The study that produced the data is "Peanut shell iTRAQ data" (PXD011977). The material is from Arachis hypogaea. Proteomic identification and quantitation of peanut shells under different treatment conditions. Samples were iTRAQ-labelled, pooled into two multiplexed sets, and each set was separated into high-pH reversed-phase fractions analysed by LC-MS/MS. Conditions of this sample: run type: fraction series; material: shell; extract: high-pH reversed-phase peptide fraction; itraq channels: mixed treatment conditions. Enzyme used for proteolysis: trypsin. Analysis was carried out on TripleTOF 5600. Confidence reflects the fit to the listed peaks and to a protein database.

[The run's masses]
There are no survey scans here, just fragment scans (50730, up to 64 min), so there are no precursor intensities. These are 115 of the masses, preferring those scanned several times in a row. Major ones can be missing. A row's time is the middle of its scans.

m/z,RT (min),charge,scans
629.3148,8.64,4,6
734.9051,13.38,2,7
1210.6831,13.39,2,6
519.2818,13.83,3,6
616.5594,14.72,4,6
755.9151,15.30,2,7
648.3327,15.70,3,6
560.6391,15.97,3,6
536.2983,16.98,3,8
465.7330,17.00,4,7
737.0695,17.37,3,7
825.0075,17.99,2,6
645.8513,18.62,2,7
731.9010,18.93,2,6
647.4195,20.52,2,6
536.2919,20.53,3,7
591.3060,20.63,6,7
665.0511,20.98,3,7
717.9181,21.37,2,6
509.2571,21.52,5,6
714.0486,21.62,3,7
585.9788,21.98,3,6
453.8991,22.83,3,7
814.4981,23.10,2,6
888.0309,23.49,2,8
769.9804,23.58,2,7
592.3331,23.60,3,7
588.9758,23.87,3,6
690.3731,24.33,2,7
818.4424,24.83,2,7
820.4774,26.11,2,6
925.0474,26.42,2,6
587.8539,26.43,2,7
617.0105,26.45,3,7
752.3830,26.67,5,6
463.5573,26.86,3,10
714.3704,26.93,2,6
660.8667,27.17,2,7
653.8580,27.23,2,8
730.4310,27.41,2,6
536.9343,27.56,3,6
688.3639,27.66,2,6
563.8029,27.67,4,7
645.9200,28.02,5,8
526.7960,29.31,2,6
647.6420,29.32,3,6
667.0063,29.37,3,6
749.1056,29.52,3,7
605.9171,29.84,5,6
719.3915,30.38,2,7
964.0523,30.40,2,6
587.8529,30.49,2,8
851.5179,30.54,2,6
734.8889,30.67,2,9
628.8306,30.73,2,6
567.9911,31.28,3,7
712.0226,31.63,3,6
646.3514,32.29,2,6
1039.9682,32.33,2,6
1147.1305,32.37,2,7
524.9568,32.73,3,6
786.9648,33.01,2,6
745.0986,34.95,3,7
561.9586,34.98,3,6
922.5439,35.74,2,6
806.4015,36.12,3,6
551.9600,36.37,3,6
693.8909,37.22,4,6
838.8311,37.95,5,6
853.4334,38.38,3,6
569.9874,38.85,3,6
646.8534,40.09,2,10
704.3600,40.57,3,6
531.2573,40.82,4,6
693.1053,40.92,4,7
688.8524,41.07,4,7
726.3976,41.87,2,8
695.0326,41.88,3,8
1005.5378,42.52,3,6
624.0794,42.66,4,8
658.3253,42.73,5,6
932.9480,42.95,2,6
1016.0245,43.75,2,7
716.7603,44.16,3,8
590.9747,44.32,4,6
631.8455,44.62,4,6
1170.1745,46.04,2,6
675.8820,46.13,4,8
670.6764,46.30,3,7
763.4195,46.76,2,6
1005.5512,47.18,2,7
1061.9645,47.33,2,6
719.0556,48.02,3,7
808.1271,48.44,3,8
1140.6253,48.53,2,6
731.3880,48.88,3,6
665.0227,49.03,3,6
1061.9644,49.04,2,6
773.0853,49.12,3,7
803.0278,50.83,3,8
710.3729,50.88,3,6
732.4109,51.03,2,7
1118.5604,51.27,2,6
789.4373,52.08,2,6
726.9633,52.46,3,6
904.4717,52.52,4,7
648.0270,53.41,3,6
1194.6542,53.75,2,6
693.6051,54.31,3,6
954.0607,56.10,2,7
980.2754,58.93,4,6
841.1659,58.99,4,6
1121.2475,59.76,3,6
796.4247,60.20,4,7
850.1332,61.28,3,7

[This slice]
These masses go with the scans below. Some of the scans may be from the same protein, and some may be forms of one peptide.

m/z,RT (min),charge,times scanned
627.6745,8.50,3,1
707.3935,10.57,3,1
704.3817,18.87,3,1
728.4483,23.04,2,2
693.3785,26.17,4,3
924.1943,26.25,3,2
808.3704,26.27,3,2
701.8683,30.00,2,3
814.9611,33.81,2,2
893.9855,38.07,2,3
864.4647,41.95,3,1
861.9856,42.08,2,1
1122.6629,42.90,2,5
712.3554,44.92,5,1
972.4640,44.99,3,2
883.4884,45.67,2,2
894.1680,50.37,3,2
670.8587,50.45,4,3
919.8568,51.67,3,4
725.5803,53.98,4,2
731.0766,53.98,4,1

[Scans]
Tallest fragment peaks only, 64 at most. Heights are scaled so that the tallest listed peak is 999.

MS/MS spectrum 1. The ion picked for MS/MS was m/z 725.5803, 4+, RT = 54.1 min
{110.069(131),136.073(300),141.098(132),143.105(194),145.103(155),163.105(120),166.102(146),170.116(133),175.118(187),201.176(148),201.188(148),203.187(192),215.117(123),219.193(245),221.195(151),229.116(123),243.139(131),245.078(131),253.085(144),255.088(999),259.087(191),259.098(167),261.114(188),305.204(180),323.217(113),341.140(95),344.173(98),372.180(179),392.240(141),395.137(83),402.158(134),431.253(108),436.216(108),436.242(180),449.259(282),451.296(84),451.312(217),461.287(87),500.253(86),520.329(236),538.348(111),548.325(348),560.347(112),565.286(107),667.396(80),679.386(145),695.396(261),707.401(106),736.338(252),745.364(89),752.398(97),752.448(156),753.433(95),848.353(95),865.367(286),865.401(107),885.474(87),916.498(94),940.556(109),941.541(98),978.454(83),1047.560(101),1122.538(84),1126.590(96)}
Fragment assignments: 175.118 y1 +R; 736.338 y7; 865.367 y8 +E; 978.454 y9 +L; 1122.538 y11 +GS; 392.240 b1 +[iTRAQ8plex]-S; 449.259 b2 +G; 548.325 b3 +V; 695.396 b4 +F; 1126.590 b8; 215.117 y2-NH3; 848.353 y8-NH3; 431.253 b2-H2O; 520.329 a3; 136.073 imm(Y)
Suggested sequence: [iTRAQ8plex]-SGVFGPYNYDELMGSLEGNEGFGR
Confidence in the match: 0.90

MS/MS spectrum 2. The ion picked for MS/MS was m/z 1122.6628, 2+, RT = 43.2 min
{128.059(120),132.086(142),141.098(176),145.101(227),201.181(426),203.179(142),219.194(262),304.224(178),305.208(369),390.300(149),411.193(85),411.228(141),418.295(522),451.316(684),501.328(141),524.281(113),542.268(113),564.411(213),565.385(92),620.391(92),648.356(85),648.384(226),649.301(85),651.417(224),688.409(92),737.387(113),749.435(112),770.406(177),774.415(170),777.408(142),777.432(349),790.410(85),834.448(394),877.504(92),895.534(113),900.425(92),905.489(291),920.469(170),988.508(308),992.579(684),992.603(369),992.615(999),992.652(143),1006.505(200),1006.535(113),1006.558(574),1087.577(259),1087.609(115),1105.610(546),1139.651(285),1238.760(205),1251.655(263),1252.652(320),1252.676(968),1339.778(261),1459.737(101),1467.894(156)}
Fragment assignments: 451.316 y1 +K[iTRAQ8plex]; 564.411 y2 +L; 992.603 y6; 1238.760 y8 +VF; 1339.778 y9 +T; 418.295 b1 +[iTRAQ8plex]-I; 648.384 b3 +TE; 777.432 b4 +E; 834.448 b5 +G; 905.489 b6 +A; 1006.535 b7 +T; 1105.610 b8 +V; 1252.676 b9 +F; 501.328 b2-H2O; 988.508 b7-H2O; 1087.609 b8-H2O; 390.300 a1; 620.391 a3; 749.435 a4
Suggested sequence: [iTRAQ8plex]-ITEEGATVFPPFSLK[iTRAQ8plex]
Confidence in the match: 0.99

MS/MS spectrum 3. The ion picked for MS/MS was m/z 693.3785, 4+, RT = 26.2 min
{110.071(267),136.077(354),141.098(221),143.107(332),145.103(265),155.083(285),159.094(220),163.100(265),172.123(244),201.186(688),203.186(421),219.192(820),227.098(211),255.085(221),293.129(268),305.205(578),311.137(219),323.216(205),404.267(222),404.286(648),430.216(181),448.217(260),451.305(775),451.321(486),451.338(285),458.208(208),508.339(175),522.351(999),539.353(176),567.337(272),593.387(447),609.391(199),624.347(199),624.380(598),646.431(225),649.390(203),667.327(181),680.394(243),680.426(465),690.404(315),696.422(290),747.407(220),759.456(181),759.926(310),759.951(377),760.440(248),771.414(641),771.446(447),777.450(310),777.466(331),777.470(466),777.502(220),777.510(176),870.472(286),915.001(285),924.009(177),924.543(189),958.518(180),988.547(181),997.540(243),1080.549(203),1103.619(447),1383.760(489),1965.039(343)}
Fragment assignments: 451.321 y1 +K[iTRAQ8plex]; 522.351 y2 +A; 593.387 y3 +A; 680.426 y4 +S; 777.470 y5 +P; 924.543 y6 +F; 404.286 b1 +[iTRAQ8plex]-V; 567.337 b2 +Y; 771.446 b4 +GF; 759.951 b8++; 924.009 b12++; 997.540 b13++ +F; 759.456 y5-H2O; 760.440 y5-NH3; 915.001 b12-H2O++; 988.547 b13-H2O++; 539.353 a2; 136.077 imm(Y)
Suggested sequence: [iTRAQ8plex]-VYGFVSEK[iTRAQ8plex]PGSSFPSAAK[iTRAQ8plex]
Confidence in the match: 0.99

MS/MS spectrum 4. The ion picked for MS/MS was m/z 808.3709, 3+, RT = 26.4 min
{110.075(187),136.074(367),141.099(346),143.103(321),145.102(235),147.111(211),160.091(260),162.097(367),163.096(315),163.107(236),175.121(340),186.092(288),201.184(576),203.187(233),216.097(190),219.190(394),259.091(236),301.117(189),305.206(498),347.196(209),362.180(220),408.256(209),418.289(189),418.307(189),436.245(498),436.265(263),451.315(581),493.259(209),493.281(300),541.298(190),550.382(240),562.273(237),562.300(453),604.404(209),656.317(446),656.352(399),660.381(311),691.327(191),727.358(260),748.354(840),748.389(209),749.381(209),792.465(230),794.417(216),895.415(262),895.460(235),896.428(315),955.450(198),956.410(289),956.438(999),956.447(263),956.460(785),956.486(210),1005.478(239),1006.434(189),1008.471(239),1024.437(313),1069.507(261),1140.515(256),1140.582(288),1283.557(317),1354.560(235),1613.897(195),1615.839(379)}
Fragment assignments: 175.121 y1 +R; 562.300 y6; 691.327 y7 +E; 748.354 y8 +G; 895.415 y9 +F; 1283.557 y13; 1354.560 y14 +A; 436.245 b1 +[iTRAQ8plex]-M; 493.281 b2 +G; 956.447 b6; 1140.582 b8 +LA; 408.256 a1; 216.097 internal-AGS; 301.117 internal-AND; 136.074 imm(Y)
Suggested sequence: [iTRAQ8plex]-MGYANDLAGSDEFGEGSAATR
Confidence in the match: 0.99

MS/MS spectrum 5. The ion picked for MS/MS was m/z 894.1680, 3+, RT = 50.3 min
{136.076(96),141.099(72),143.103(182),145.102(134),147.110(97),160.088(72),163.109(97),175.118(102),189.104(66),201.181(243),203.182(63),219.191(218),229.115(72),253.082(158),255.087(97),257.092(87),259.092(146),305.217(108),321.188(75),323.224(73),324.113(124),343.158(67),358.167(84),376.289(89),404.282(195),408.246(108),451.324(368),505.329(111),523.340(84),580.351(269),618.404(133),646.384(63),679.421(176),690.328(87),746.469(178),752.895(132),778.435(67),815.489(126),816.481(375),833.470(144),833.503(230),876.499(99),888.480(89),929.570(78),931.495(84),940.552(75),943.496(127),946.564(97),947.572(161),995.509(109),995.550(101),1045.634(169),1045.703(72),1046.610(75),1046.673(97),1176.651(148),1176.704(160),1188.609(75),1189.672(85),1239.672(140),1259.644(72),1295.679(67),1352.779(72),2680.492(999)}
Fragment assignments: 451.324 y1 +K[iTRAQ8plex]; 580.351 y2 +E; 679.421 y3 +V; 816.481 y4 +H; 752.895 y10++; 404.282 b1 +[iTRAQ8plex]-V; 505.329 b2 +T; 618.404 b3 +L; 746.469 b4 +Q; 833.503 b5 +S; 1176.704 b8 +IVM; 815.489 b5-H2O; 929.570 b6-NH3; 376.289 a1; 888.480 p-NH3+++
Suggested sequence: [iTRAQ8plex]-VTLQSIVMPLSEFDHVEK[iTRAQ8plex]
Confidence in the match: 0.99

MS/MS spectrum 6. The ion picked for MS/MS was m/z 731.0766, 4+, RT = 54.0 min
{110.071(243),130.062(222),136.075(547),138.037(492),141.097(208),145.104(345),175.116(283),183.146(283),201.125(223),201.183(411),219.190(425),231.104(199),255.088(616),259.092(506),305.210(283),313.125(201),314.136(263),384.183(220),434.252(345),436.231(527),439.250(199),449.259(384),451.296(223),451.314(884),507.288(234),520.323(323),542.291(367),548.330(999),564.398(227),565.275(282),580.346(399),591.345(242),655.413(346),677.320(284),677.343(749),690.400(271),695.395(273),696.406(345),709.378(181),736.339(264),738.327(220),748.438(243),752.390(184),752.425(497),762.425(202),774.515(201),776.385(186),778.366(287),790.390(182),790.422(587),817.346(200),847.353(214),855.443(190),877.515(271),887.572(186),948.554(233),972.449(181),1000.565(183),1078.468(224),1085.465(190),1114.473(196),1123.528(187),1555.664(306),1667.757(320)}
Fragment assignments: 175.116 y1 +R; 436.231 y4 +GFG; 565.275 y5 +E; 736.339 y7 +GN; 1085.465 y19++; 449.259 b2 +[iTRAQ8plex]-SG; 548.330 b3 +V; 695.395 b4 +F; 752.425 b5 +G; 136.075 imm(Y); 305.210 cleaved tag
Suggested sequence: [iTRAQ8plex]-SGVFGPYNYDELMGSLEGNEGFGR and a sodium ion in place of a proton (+21.982 Da), position not fixed by the fragments
Confidence in the match: 0.40

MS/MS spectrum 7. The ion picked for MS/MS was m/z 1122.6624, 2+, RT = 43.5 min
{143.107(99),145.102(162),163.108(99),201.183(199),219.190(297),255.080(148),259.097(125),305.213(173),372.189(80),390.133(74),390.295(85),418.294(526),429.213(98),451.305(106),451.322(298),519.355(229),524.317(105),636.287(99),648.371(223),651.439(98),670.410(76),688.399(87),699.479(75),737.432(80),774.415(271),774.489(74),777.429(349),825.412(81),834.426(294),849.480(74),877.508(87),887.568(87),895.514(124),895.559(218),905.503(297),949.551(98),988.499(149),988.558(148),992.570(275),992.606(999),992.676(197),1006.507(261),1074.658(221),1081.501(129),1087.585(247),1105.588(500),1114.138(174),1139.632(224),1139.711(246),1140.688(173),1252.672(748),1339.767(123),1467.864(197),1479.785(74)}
Same precursor as scan 2 and at about the same time. Recurring here: that scan's b1, b4, b6, b8, b9, y1, y6 and y9.
Fragment assignments: 451.322 y1 +K[iTRAQ8plex]; 651.439 y3 +SL; 895.559 y5 +PF; 992.606 y6 +P; 1339.767 y9 +TVF; 670.410 y9++; 1467.864 y11 +GA; 418.294 b1 +[iTRAQ8plex]-I; 519.355 b2 +T; 777.429 b4 +EE; 905.503 b6 +GA; 1105.588 b8 +TV; 1252.672 b9 +F; 1087.585 b8-H2O; 390.295 a1; 1114.138 p-NH3++; 429.213 internal-PPFS; 305.213 cleaved tag
Suggested sequence: [iTRAQ8plex]-ITEEGATVFPPFSLK[iTRAQ8plex]
Confidence in the match: 0.99

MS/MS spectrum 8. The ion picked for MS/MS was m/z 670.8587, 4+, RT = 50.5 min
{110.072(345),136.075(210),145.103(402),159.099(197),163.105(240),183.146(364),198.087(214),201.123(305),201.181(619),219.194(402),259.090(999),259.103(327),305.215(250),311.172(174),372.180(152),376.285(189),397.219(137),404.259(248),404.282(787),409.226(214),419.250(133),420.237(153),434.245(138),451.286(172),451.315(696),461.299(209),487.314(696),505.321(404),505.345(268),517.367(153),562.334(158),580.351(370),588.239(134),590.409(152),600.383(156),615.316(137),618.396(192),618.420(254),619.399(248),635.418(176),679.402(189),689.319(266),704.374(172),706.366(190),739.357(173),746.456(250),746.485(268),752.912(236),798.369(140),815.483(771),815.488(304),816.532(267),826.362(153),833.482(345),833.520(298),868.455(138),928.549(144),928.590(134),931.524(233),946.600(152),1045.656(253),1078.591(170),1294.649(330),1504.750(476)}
The same neutral mass as scan 5, in a different charge state and at about the same time. Shared peaks include that scan's b1, b2, b4, y1, y2 and y10++.
Fragment assignments: 451.315 y1 +K[iTRAQ8plex]; 580.351 y2 +E; 931.524 y5 +DHV; 311.172 y5+++; 1078.591 y6 +F; 1294.649 y8 +SE; 704.374 y9++ +L; 752.912 y10++ +P; 404.282 b1 +[iTRAQ8plex]-V; 505.321 b2 +T; 618.420 b3 +L; 746.485 b4 +Q; 946.600 b6 +SI; 1045.656 b7 +V; 487.314 b2-H2O; 815.488 b5-H2O; 928.590 b6-H2O; 376.285 a1; 590.409 a3; 689.319 internal-PLSEFD; 110.072 imm(H); 305.215 cleaved tag
Suggested sequence: [iTRAQ8plex]-VTLQSIVMPLSEFDHVEK[iTRAQ8plex]
Confidence in the match: 0.99

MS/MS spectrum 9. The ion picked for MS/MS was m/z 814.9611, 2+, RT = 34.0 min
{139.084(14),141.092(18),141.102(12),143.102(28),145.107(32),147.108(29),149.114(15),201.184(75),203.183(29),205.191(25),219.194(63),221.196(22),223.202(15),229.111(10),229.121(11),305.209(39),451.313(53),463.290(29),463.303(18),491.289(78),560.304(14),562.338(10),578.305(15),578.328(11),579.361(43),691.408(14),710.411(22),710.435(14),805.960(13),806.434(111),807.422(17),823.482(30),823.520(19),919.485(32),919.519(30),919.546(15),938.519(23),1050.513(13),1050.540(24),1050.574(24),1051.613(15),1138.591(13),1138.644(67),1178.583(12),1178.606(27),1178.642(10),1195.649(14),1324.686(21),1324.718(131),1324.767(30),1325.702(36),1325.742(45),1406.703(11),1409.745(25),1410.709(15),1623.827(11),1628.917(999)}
Fragment assignments: 451.313 y1 +K[iTRAQ8plex]; 710.411 y3 +MQ; 938.519 y5 +DL; 1051.613 y6 +L; 1138.644 y7 +S; 491.289 b1 +[iTRAQ8plex]-W; 578.328 b2 +S; 691.408 b3 +L; 806.434 b4 +D; 919.519 b5 +L; 1050.574 b6 +M; 1178.606 b7 +Q; 560.304 b2-H2O; 463.303 a1; 805.960 p-H2O++
Suggested sequence: [iTRAQ8plex]-WSLDLMQK[iTRAQ8plex]
Confidence in the match: 0.99

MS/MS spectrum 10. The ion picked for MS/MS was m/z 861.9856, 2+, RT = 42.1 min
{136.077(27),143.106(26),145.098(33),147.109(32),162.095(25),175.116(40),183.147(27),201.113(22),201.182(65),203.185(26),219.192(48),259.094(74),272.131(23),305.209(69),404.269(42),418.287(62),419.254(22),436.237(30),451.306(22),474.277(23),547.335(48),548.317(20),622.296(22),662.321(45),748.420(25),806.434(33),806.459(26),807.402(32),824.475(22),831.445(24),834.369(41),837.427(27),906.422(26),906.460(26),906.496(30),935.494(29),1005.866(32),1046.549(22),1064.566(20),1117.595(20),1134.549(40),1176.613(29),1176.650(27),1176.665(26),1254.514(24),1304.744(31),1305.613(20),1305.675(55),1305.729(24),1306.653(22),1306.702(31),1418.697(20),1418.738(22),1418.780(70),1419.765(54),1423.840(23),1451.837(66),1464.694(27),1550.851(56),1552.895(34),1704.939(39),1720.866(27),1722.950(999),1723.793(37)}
Fragment assignments: 175.116 y1 +R; 436.237 y3 +FN; 806.459 y7; 935.494 y8 +E; 1176.650 y10 +LQ; 1305.675 y11 +E; 547.335 b2 +[iTRAQ8plex]-LE; 272.131 y2-NH3
Suggested sequence: [iTRAQ8plex]-LELQEGISLFNR
Confidence in the match: 0.90

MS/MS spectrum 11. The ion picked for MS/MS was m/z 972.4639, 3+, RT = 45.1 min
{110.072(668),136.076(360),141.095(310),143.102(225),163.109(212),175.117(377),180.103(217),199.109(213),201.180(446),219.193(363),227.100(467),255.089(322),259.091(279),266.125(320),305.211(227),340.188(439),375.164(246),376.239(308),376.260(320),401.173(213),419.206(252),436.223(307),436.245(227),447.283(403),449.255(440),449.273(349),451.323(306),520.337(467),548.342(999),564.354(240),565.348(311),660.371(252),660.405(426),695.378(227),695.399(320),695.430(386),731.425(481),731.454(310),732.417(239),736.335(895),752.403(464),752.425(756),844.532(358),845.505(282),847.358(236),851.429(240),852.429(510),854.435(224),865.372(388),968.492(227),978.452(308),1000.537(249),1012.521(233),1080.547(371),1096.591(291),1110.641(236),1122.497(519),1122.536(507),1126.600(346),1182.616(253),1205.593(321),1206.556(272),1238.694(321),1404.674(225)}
Against scan 1, the neutral mass is about 16.08 Da heavier. The peaks in common include that scan's b4, b8, y1, y7, y8, y9 and y11.
Fragment assignments: 175.117 y1 +R; 436.223 y4 +GFG; 736.335 y7 +GNE; 865.372 y8 +E; 978.452 y9 +L; 1122.536 y11 +GS; 449.273 b2 +[iTRAQ8plex]-SG; 548.342 b3 +V; 695.399 b4 +F; 752.425 b5 +G; 1012.521 b7 +PY; 1126.600 b8 +N; 1404.674 b10 +YD; 419.206 y4-NH3; 847.358 y8-H2O; 520.337 a3; 375.164 internal-PYN; 136.076 imm(Y); 305.211 cleaved tag
Suggested sequence: [iTRAQ8plex]-SGVFGPYNYDELM[Oxidation]GSLEGNEGFGR
Confidence in the match: 0.99

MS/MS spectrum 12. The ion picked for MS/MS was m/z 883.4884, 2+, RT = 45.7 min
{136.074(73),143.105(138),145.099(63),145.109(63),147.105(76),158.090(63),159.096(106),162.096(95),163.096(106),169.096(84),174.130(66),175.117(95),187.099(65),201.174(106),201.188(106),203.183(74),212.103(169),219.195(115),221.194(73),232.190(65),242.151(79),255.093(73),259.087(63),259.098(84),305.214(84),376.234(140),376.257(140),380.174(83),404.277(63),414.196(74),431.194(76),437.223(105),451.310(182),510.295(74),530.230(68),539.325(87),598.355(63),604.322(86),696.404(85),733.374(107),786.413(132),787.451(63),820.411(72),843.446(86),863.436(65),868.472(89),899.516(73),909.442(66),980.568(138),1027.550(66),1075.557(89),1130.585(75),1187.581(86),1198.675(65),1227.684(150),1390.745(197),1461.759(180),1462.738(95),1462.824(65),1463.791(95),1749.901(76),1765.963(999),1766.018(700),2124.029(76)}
Fragment assignments: 175.117 y1 +R; 786.413 y7; 899.516 y8 +L; 1027.550 y9 +Q; 1227.684 y11 +SL; 1390.745 y12 +Y; 376.257 b1 +[iTRAQ8plex]-A; 980.568 b6; 158.090 y1-NH3; 598.355 a3; 136.074 imm(Y); 305.214 cleaved tag
Suggested sequence: [iTRAQ8plex]-AYSLQLPALWSGR
Confidence in the match: 0.99

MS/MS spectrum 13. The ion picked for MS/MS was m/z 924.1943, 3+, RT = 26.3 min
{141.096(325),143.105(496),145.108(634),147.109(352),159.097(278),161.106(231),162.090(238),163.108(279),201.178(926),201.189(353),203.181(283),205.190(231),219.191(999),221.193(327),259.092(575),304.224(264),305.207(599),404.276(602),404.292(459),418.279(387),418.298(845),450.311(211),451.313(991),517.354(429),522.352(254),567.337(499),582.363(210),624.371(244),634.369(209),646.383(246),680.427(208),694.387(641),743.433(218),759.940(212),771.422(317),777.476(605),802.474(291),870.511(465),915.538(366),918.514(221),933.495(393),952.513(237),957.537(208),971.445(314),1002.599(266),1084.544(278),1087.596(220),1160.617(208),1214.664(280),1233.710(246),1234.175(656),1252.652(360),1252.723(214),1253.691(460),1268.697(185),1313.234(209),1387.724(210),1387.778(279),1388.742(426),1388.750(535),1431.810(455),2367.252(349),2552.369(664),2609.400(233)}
The same neutral mass as scan 3, at another charge and at about the same time. Recurring here: that scan's b1, b2, b8++, y1, y2, y4 and y5.
Fragment assignments: 451.313 y1 +K[iTRAQ8plex]; 522.352 y2 +A; 680.427 y4 +SA; 777.476 y5 +P; 1252.652 y10; 2367.252 y17; 404.276 b1 +[iTRAQ8plex]-V; 567.337 b2 +Y; 624.371 b3 +G; 771.422 b4 +F; 870.511 b5 +V; 957.537 b6 +S; 759.940 b8++ +EK[iTRAQ8plex]; 1160.617 b17++; 743.433 a4; 918.514 p-NH3+++
Suggested sequence: [iTRAQ8plex]-VYGFVSEK[iTRAQ8plex]PGSSFPSAAK[iTRAQ8plex]
Confidence in the match: 0.99

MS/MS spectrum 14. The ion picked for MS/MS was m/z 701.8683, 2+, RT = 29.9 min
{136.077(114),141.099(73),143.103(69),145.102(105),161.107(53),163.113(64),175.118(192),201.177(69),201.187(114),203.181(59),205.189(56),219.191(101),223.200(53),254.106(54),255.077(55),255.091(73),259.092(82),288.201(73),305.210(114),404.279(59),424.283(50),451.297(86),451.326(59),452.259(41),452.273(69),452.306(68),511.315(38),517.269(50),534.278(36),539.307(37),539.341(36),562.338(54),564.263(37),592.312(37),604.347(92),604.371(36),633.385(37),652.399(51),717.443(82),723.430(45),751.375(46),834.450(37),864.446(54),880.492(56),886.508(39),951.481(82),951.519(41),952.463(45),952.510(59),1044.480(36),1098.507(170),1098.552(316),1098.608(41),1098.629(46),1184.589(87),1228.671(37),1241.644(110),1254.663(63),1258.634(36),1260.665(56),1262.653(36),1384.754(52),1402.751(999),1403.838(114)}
Fragment assignments: 175.118 y1 +R; 517.269 y4 +NLD; 751.375 y6 +AY; 864.446 y7 +I; 951.481 y8 +S; 452.273 b1 +[iTRAQ8plex]-F; 539.307 b2 +S; 652.399 b3 +I; 723.430 b4 +A; 886.508 b5 +Y; 1228.671 b8 +NLD; 424.283 a1; 511.315 a2; 1402.751 p; 136.077 imm(Y); 305.210 cleaved tag
Suggested sequence: [iTRAQ8plex]-FSIAYNLDR
Confidence in the match: 0.99

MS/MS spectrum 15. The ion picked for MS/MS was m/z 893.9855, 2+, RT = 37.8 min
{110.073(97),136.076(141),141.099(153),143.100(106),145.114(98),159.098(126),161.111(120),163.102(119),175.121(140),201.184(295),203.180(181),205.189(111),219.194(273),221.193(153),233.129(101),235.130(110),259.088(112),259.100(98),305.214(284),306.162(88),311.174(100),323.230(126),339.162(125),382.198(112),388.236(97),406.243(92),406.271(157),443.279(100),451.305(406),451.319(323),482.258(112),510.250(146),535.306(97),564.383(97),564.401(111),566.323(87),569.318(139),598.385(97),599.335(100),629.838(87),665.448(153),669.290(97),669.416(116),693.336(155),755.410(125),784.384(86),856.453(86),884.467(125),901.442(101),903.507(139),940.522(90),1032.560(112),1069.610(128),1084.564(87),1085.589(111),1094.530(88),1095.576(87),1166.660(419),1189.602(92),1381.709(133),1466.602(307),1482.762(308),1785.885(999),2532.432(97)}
Fragment assignments: 451.319 y1 +K[iTRAQ8plex]; 598.385 y2 +F; 669.416 y3 +A; 903.507 y5 +FS; 1032.560 y6 +E; 1381.709 y8 +YW; 569.318 b2 +[iTRAQ8plex]-TY; 755.410 b3 +W; 1189.602 b7; 136.076 imm(Y); 305.214 cleaved tag
Suggested sequence: [iTRAQ8plex]-TYWEFSAFK[iTRAQ8plex]
Confidence in the match: 0.90

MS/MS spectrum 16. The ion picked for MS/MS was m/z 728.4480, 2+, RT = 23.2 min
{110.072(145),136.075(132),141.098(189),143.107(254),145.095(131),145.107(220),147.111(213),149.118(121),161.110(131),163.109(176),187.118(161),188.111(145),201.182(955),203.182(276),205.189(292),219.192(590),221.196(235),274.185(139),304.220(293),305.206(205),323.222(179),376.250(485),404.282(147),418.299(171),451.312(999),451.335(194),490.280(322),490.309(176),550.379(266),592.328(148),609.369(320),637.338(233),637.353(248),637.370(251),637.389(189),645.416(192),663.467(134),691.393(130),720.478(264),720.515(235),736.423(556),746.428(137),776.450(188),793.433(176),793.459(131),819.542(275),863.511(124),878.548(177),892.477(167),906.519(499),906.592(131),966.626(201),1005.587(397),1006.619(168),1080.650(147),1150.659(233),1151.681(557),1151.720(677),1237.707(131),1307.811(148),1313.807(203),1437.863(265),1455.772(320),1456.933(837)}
Fragment assignments: 451.312 y1 +K[iTRAQ8plex]; 550.379 y2 +V; 663.467 y3 +L; 720.478 y4 +G; 819.542 y5 +V; 966.626 y6 +F; 1080.650 y7 +N; 376.250 b1 +[iTRAQ8plex]-A; 490.280 b2 +N; 637.353 b3 +F; 736.423 b4 +V; 793.459 b5 +G; 906.519 b6 +L; 1005.587 b7 +V; 609.369 a3; 305.206 cleaved tag
Suggested sequence: [iTRAQ8plex]-ANFVGLVK[iTRAQ8plex]
Confidence in the match: 0.99

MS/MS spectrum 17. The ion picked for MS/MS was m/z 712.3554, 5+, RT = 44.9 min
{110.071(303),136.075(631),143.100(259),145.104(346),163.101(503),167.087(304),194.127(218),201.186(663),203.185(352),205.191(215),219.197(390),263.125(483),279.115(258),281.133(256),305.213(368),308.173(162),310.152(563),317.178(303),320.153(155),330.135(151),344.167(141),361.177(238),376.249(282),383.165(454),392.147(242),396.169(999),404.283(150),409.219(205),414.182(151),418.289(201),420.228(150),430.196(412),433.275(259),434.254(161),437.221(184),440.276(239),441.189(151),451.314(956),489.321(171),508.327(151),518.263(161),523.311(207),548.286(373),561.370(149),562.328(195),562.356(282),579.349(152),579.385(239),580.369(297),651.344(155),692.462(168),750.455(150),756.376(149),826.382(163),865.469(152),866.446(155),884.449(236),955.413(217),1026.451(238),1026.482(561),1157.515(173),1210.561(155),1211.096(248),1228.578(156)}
Fragment assignments: 451.314 y1 +K[iTRAQ8plex]; 579.385 y2 +Q; 692.462 y3 +I; 433.275 b1 +[iTRAQ8plex]-Q; 826.382 b4 +DYD; 955.413 b5 +E; 1026.482 b6 +A; 1157.515 b7 +M; 1210.561 b18++; 561.370 y2-H2O; 562.356 y2-NH3; 308.173 internal-IGH; 409.219 internal-HTIG; 110.071 imm(H); 136.075 imm(Y); 305.213 cleaved tag
Suggested sequence: [iTRAQ8plex]-QDYDEAMAQYIHTIGHLEPSYVIQK[iTRAQ8plex]
Confidence in the match: 0.90

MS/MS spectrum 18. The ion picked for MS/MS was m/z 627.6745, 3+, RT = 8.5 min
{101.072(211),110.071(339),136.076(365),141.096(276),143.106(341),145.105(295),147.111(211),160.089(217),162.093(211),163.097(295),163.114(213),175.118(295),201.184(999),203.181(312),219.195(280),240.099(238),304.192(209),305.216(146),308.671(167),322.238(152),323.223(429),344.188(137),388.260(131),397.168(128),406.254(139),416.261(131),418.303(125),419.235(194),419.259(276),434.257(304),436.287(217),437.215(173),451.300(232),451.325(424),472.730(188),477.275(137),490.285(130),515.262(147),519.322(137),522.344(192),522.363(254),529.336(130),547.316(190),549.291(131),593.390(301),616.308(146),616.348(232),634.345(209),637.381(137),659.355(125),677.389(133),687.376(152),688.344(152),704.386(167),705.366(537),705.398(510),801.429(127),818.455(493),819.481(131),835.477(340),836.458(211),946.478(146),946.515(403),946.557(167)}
Fragment assignments: 451.325 y1 +K[iTRAQ8plex]; 522.363 y2 +A; 593.390 y3 +A; 419.259 b1 +[iTRAQ8plex]-N; 547.316 b2 +Q; 634.345 b3 +S; 818.455 b5 +AL; 946.515 b6 +Q; 705.398 y4-NH3; 616.348 b3-H2O; 687.376 b4-H2O; 688.344 b4-NH3; 801.429 b5-NH3; 519.322 a2; 101.072 imm(Q)
Suggested sequence: [iTRAQ8plex]-NQSALQVNEAAK[iTRAQ8plex]
Confidence in the match: 0.99

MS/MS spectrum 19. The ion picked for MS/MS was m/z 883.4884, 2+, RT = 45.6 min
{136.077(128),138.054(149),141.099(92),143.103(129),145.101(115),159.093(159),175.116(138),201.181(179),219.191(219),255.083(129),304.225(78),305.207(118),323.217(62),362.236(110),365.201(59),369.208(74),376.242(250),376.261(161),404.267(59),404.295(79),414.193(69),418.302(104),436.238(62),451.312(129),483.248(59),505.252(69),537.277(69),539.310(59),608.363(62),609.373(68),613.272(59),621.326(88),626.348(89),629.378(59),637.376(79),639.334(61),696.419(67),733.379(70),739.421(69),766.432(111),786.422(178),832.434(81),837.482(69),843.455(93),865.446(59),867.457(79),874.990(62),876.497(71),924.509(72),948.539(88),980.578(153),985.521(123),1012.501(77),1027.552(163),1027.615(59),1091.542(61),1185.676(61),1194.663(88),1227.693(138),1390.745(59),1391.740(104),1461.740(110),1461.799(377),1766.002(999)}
Same precursor as scan 12 and at about the same time. The peaks in common include scan 12's b6, y1, y7, y9, y11 and y12.
Fragment assignments: 175.116 y1 +R; 505.252 y4 +WSG; 786.422 y7 +PAL; 1027.552 y9 +QL; 1227.693 y11 +SL; 1390.745 y12 +Y; 539.310 b2 +[iTRAQ8plex]-AY; 626.348 b3 +S; 739.421 b4 +L; 980.578 b6 +QL; 874.990 p-NH3++; 136.077 imm(Y); 159.093 imm(W)
Suggested sequence: [iTRAQ8plex]-AYSLQLPALWSGR
Confidence in the match: 0.99

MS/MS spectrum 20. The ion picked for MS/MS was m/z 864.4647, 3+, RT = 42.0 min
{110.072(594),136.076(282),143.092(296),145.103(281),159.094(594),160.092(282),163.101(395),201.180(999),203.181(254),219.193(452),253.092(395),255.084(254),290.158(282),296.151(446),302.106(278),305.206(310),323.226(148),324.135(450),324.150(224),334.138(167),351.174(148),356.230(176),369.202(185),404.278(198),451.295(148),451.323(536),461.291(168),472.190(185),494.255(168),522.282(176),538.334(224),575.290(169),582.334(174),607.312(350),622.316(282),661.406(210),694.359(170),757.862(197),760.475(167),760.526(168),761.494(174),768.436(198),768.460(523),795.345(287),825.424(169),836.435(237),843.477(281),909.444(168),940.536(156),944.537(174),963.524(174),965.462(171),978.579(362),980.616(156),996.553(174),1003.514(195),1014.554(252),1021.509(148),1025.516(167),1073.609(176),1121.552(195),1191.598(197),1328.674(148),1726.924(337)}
Fragment assignments: 451.323 y1 +K[iTRAQ8plex]; 768.460 y4 +PGY; 978.579 y6 +PI; 324.150 b2 +HW; 494.255 b4 +IG; 795.345 b7 +GED; 1021.509 b9 +IL; 1191.598 b11 +AV; 757.862 b14++ +AHD; 1003.514 b9-H2O; 296.151 a2; 110.072 imm(H); 136.076 imm(Y); 159.094 imm(W)
Suggested sequence: HWIGGEDILAVAHDVPIPGYK[iTRAQ8plex]
Confidence in the match: 0.85

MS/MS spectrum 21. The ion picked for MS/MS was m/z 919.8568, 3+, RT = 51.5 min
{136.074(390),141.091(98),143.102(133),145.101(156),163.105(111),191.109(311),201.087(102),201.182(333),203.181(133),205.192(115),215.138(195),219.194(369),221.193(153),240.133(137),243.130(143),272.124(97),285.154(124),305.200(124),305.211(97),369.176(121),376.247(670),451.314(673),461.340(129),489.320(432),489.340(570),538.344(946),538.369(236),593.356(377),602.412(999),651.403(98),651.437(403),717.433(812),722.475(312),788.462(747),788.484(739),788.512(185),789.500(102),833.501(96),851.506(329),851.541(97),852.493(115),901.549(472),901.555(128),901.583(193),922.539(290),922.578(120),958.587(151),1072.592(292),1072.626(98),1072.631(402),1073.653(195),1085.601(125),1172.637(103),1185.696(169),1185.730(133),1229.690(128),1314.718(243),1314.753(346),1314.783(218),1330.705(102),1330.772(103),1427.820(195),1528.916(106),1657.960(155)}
Fragment assignments: 451.314 y1 +K[iTRAQ8plex]; 538.344 y2 +S; 651.437 y3 +L; 722.475 y4 +A; 851.506 y5 +E; 922.539 y6 +A; 1085.601 y7 +Y; 1172.637 y8 +S; 1229.690 y9 +G; 1330.705 y10 +T; 376.247 b1 +[iTRAQ8plex]-A; 489.340 b2 +L; 602.412 b3 +L; 717.433 b4 +N[Deamidated]; 788.484 b5 +A; 901.555 b6 +I; 958.587 b7 +G; 1072.631 b8 +N; 1185.730 b9 +L; 1314.753 b10 +E; 1427.820 b11 +L; 1528.916 b12 +T; 833.501 y5-H2O; 461.340 a2; 201.087 internal-AE; 215.138 internal-LT; 243.130 internal-LE; 272.124 internal-AEA; 285.154 internal-IGN; 136.074 imm(Y); 305.211 cleaved tag
Suggested sequence: [iTRAQ8plex]-ALLN[Deamidated]AIGNLELTGSYAEALSK[iTRAQ8plex]
Confidence in the match: 0.99

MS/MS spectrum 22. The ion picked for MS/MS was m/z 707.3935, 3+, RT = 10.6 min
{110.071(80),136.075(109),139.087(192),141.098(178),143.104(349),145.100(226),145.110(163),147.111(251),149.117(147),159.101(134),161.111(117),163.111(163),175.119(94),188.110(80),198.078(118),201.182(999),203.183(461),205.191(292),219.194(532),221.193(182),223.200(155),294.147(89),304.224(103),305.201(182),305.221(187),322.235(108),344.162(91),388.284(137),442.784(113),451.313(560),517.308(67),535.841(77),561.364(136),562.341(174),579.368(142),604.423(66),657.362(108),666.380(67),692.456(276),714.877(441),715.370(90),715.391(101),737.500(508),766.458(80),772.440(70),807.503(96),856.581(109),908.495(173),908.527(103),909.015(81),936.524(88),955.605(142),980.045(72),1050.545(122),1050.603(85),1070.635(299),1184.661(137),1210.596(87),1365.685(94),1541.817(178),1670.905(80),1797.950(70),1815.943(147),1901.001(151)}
Fragment assignments: 451.313 y1 +K[iTRAQ8plex]; 579.368 y2 +Q; 692.456 y3 +L; 936.524 y5 +ED; 1050.545 y6 +N; 737.500 b1 +[iTRAQ8plex]-K[iTRAQ8plex]; 442.784 b2++ +F; 955.605 b3 +A; 1070.635 b4 +D; 1184.661 b5 +N; 657.362 b6++ +E; 714.877 b7++ +D; 1541.817 b8 +L; 561.364 y2-H2O; 562.341 y2-NH3; 1365.685 y9-H2O; 856.581 a2
Suggested sequence: [iTRAQ8plex]-K[iTRAQ8plex]FADNEDLQK[iTRAQ8plex]
Confidence in the match: 0.99

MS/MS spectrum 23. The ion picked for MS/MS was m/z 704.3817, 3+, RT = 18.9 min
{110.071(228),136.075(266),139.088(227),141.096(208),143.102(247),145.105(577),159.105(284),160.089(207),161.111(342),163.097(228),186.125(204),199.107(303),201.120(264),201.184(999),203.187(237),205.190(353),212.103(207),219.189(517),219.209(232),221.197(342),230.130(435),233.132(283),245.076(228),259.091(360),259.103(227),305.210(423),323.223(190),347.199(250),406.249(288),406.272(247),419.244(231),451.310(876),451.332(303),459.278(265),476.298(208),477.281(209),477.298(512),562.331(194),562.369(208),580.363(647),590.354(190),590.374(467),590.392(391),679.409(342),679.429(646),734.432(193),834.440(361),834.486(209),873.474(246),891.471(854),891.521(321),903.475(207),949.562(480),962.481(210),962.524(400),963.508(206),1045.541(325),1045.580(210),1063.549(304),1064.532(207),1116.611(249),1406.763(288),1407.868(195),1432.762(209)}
Fragment assignments: 451.310 y1 +K[iTRAQ8plex]; 580.363 y2 +E; 679.429 y3 +V; 949.562 y6 +GNV; 1406.763 y11; 477.298 b2 +[iTRAQ8plex]-TA; 590.374 b3 +L; 834.440 b5 +DE; 891.471 b6 +G; 962.524 b7 +A; 1063.549 b8 +T; 1432.762 b12; 459.278 b2-H2O; 873.474 b6-H2O; 1045.541 b8-H2O; 305.210 cleaved tag
Suggested sequence: [iTRAQ8plex]-TALDEGATVGNVVEK[iTRAQ8plex]
Confidence in the match: 0.99

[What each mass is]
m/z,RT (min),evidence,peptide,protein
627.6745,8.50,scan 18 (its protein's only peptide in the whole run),[iTRAQ8plex]-NQSALQVNEAAK[iTRAQ8plex],cysteine--tRNA ligase (A0A445BEP8) (rests on one peptide)
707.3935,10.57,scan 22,[iTRAQ8plex]-K[iTRAQ8plex]FADNEDLQK[iTRAQ8plex],"Alpha-1,4 glucan phosphorylase (A0A445B2U3)"
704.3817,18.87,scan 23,[iTRAQ8plex]-TALDEGATVGNVVEK[iTRAQ8plex],Cell division cycle 5-like protein (A0A445EDG4)
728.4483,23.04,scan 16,[iTRAQ8plex]-ANFVGLVK[iTRAQ8plex],Inosine-5'-monophosphate dehydrogenase (A0A445EAD2)
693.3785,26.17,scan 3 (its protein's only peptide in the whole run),[iTRAQ8plex]-VYGFVSEK[iTRAQ8plex]PGSSFPSAAK[iTRAQ8plex],Translation elongation factor EF1B beta/delta subunit guanine nucleotide exchange domain-containing protein (A0A445A9D0) (rests on one peptide)
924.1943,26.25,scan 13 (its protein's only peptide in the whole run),[iTRAQ8plex]-VYGFVSEK[iTRAQ8plex]PGSSFPSAAK[iTRAQ8plex],Translation elongation factor EF1B beta/delta subunit guanine nucleotide exchange domain-containing protein (A0A445A9D0) (rests on one peptide)
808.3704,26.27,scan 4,[iTRAQ8plex]-MGYANDLAGSDEFGEGSAATR,Cell division cycle 5-like protein (A0A445EDG4)
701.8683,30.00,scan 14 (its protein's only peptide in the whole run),[iTRAQ8plex]-FSIAYNLDR,Longin domain-containing protein (A0A444XUP6) (rests on one peptide)
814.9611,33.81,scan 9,[iTRAQ8plex]-WSLDLMQK[iTRAQ8plex],"Alpha-1,4 glucan phosphorylase (A0A445B2U3)"
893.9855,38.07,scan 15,[iTRAQ8plex]-TYWEFSAFK[iTRAQ8plex],Proteasome subunit beta (A0A445D987)
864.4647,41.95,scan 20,HWIGGEDILAVAHDVPIPGYK[iTRAQ8plex],"Alpha-1,4 glucan phosphorylase (A0A445B2U3)"
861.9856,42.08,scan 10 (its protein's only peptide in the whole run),[iTRAQ8plex]-LELQEGISLFNR,SEC7 domain-containing protein (A0A444ZLF4) (rests on one peptide)
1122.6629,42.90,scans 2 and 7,[iTRAQ8plex]-ITEEGATVFPPFSLK[iTRAQ8plex],a variant or close relative of Proteasome subunit beta (A0A445D987)
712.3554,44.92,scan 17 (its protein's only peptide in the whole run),[iTRAQ8plex]-QDYDEAMAQYIHTIGHLEPSYVIQK[iTRAQ8plex],Vacuolar protein sorting-associated protein 11 homolog (A0A445EBG8) (rests on one peptide)
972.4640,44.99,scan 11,[iTRAQ8plex]-SGVFGPYNYDELM[Oxidation]GSLEGNEGFGR,"Alpha-1,4 glucan phosphorylase (A0A445B2U3)"
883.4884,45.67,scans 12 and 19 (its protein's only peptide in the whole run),[iTRAQ8plex]-AYSLQLPALWSGR,Thaumatin-like protein (A0A444ZTZ9) (rests on one peptide)
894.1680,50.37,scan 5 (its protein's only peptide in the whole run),[iTRAQ8plex]-VTLQSIVMPLSEFDHVEK[iTRAQ8plex],Ferritin (A0A444X217) (rests on one peptide)
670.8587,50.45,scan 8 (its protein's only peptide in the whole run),[iTRAQ8plex]-VTLQSIVMPLSEFDHVEK[iTRAQ8plex],Ferritin (A0A444X217) (rests on one peptide)
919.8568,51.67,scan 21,[iTRAQ8plex]-ALLN[Deamidated]AIGNLELTGSYAEALSK[iTRAQ8plex],"Alpha-1,4 glucan phosphorylase (A0A445B2U3)"
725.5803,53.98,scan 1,[iTRAQ8plex]-SGVFGPYNYDELMGSLEGNEGFGR,"Alpha-1,4 glucan phosphorylase (A0A445B2U3)"
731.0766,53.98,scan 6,[iTRAQ8plex]-SGVFGPYNYDELMGSLEGNEGFGR with a sodium ion in place of a proton (+21.982 Da) (unlocalised) (only a guess),"Alpha-1,4 glucan phosphorylase (A0A445B2U3), if the peptide is right"

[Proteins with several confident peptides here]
- Scans 1, 9, 11, 20, 21 and 22: 5 peptides of Alpha-1,4 glucan phosphorylase (Ahy_A10g047551, A0A445B2U3). These scans cover residues 173-193, 294-314, 463-470, 666-675 and 892-915 of its 981 residues. Scan 6 may belong here too.
- Scans 2, 7 and 15: 2 peptides of Proteasome subunit beta (Ahy_A05g025710, A0A445D987) or of its close relatives.
- Scans 4 and 23: 2 peptides of Cell division cycle 5-like protein (Ahy_A02g007677, A0A445EDG4). These scans cover residues 313-333 and 942-956 of its 989 residues.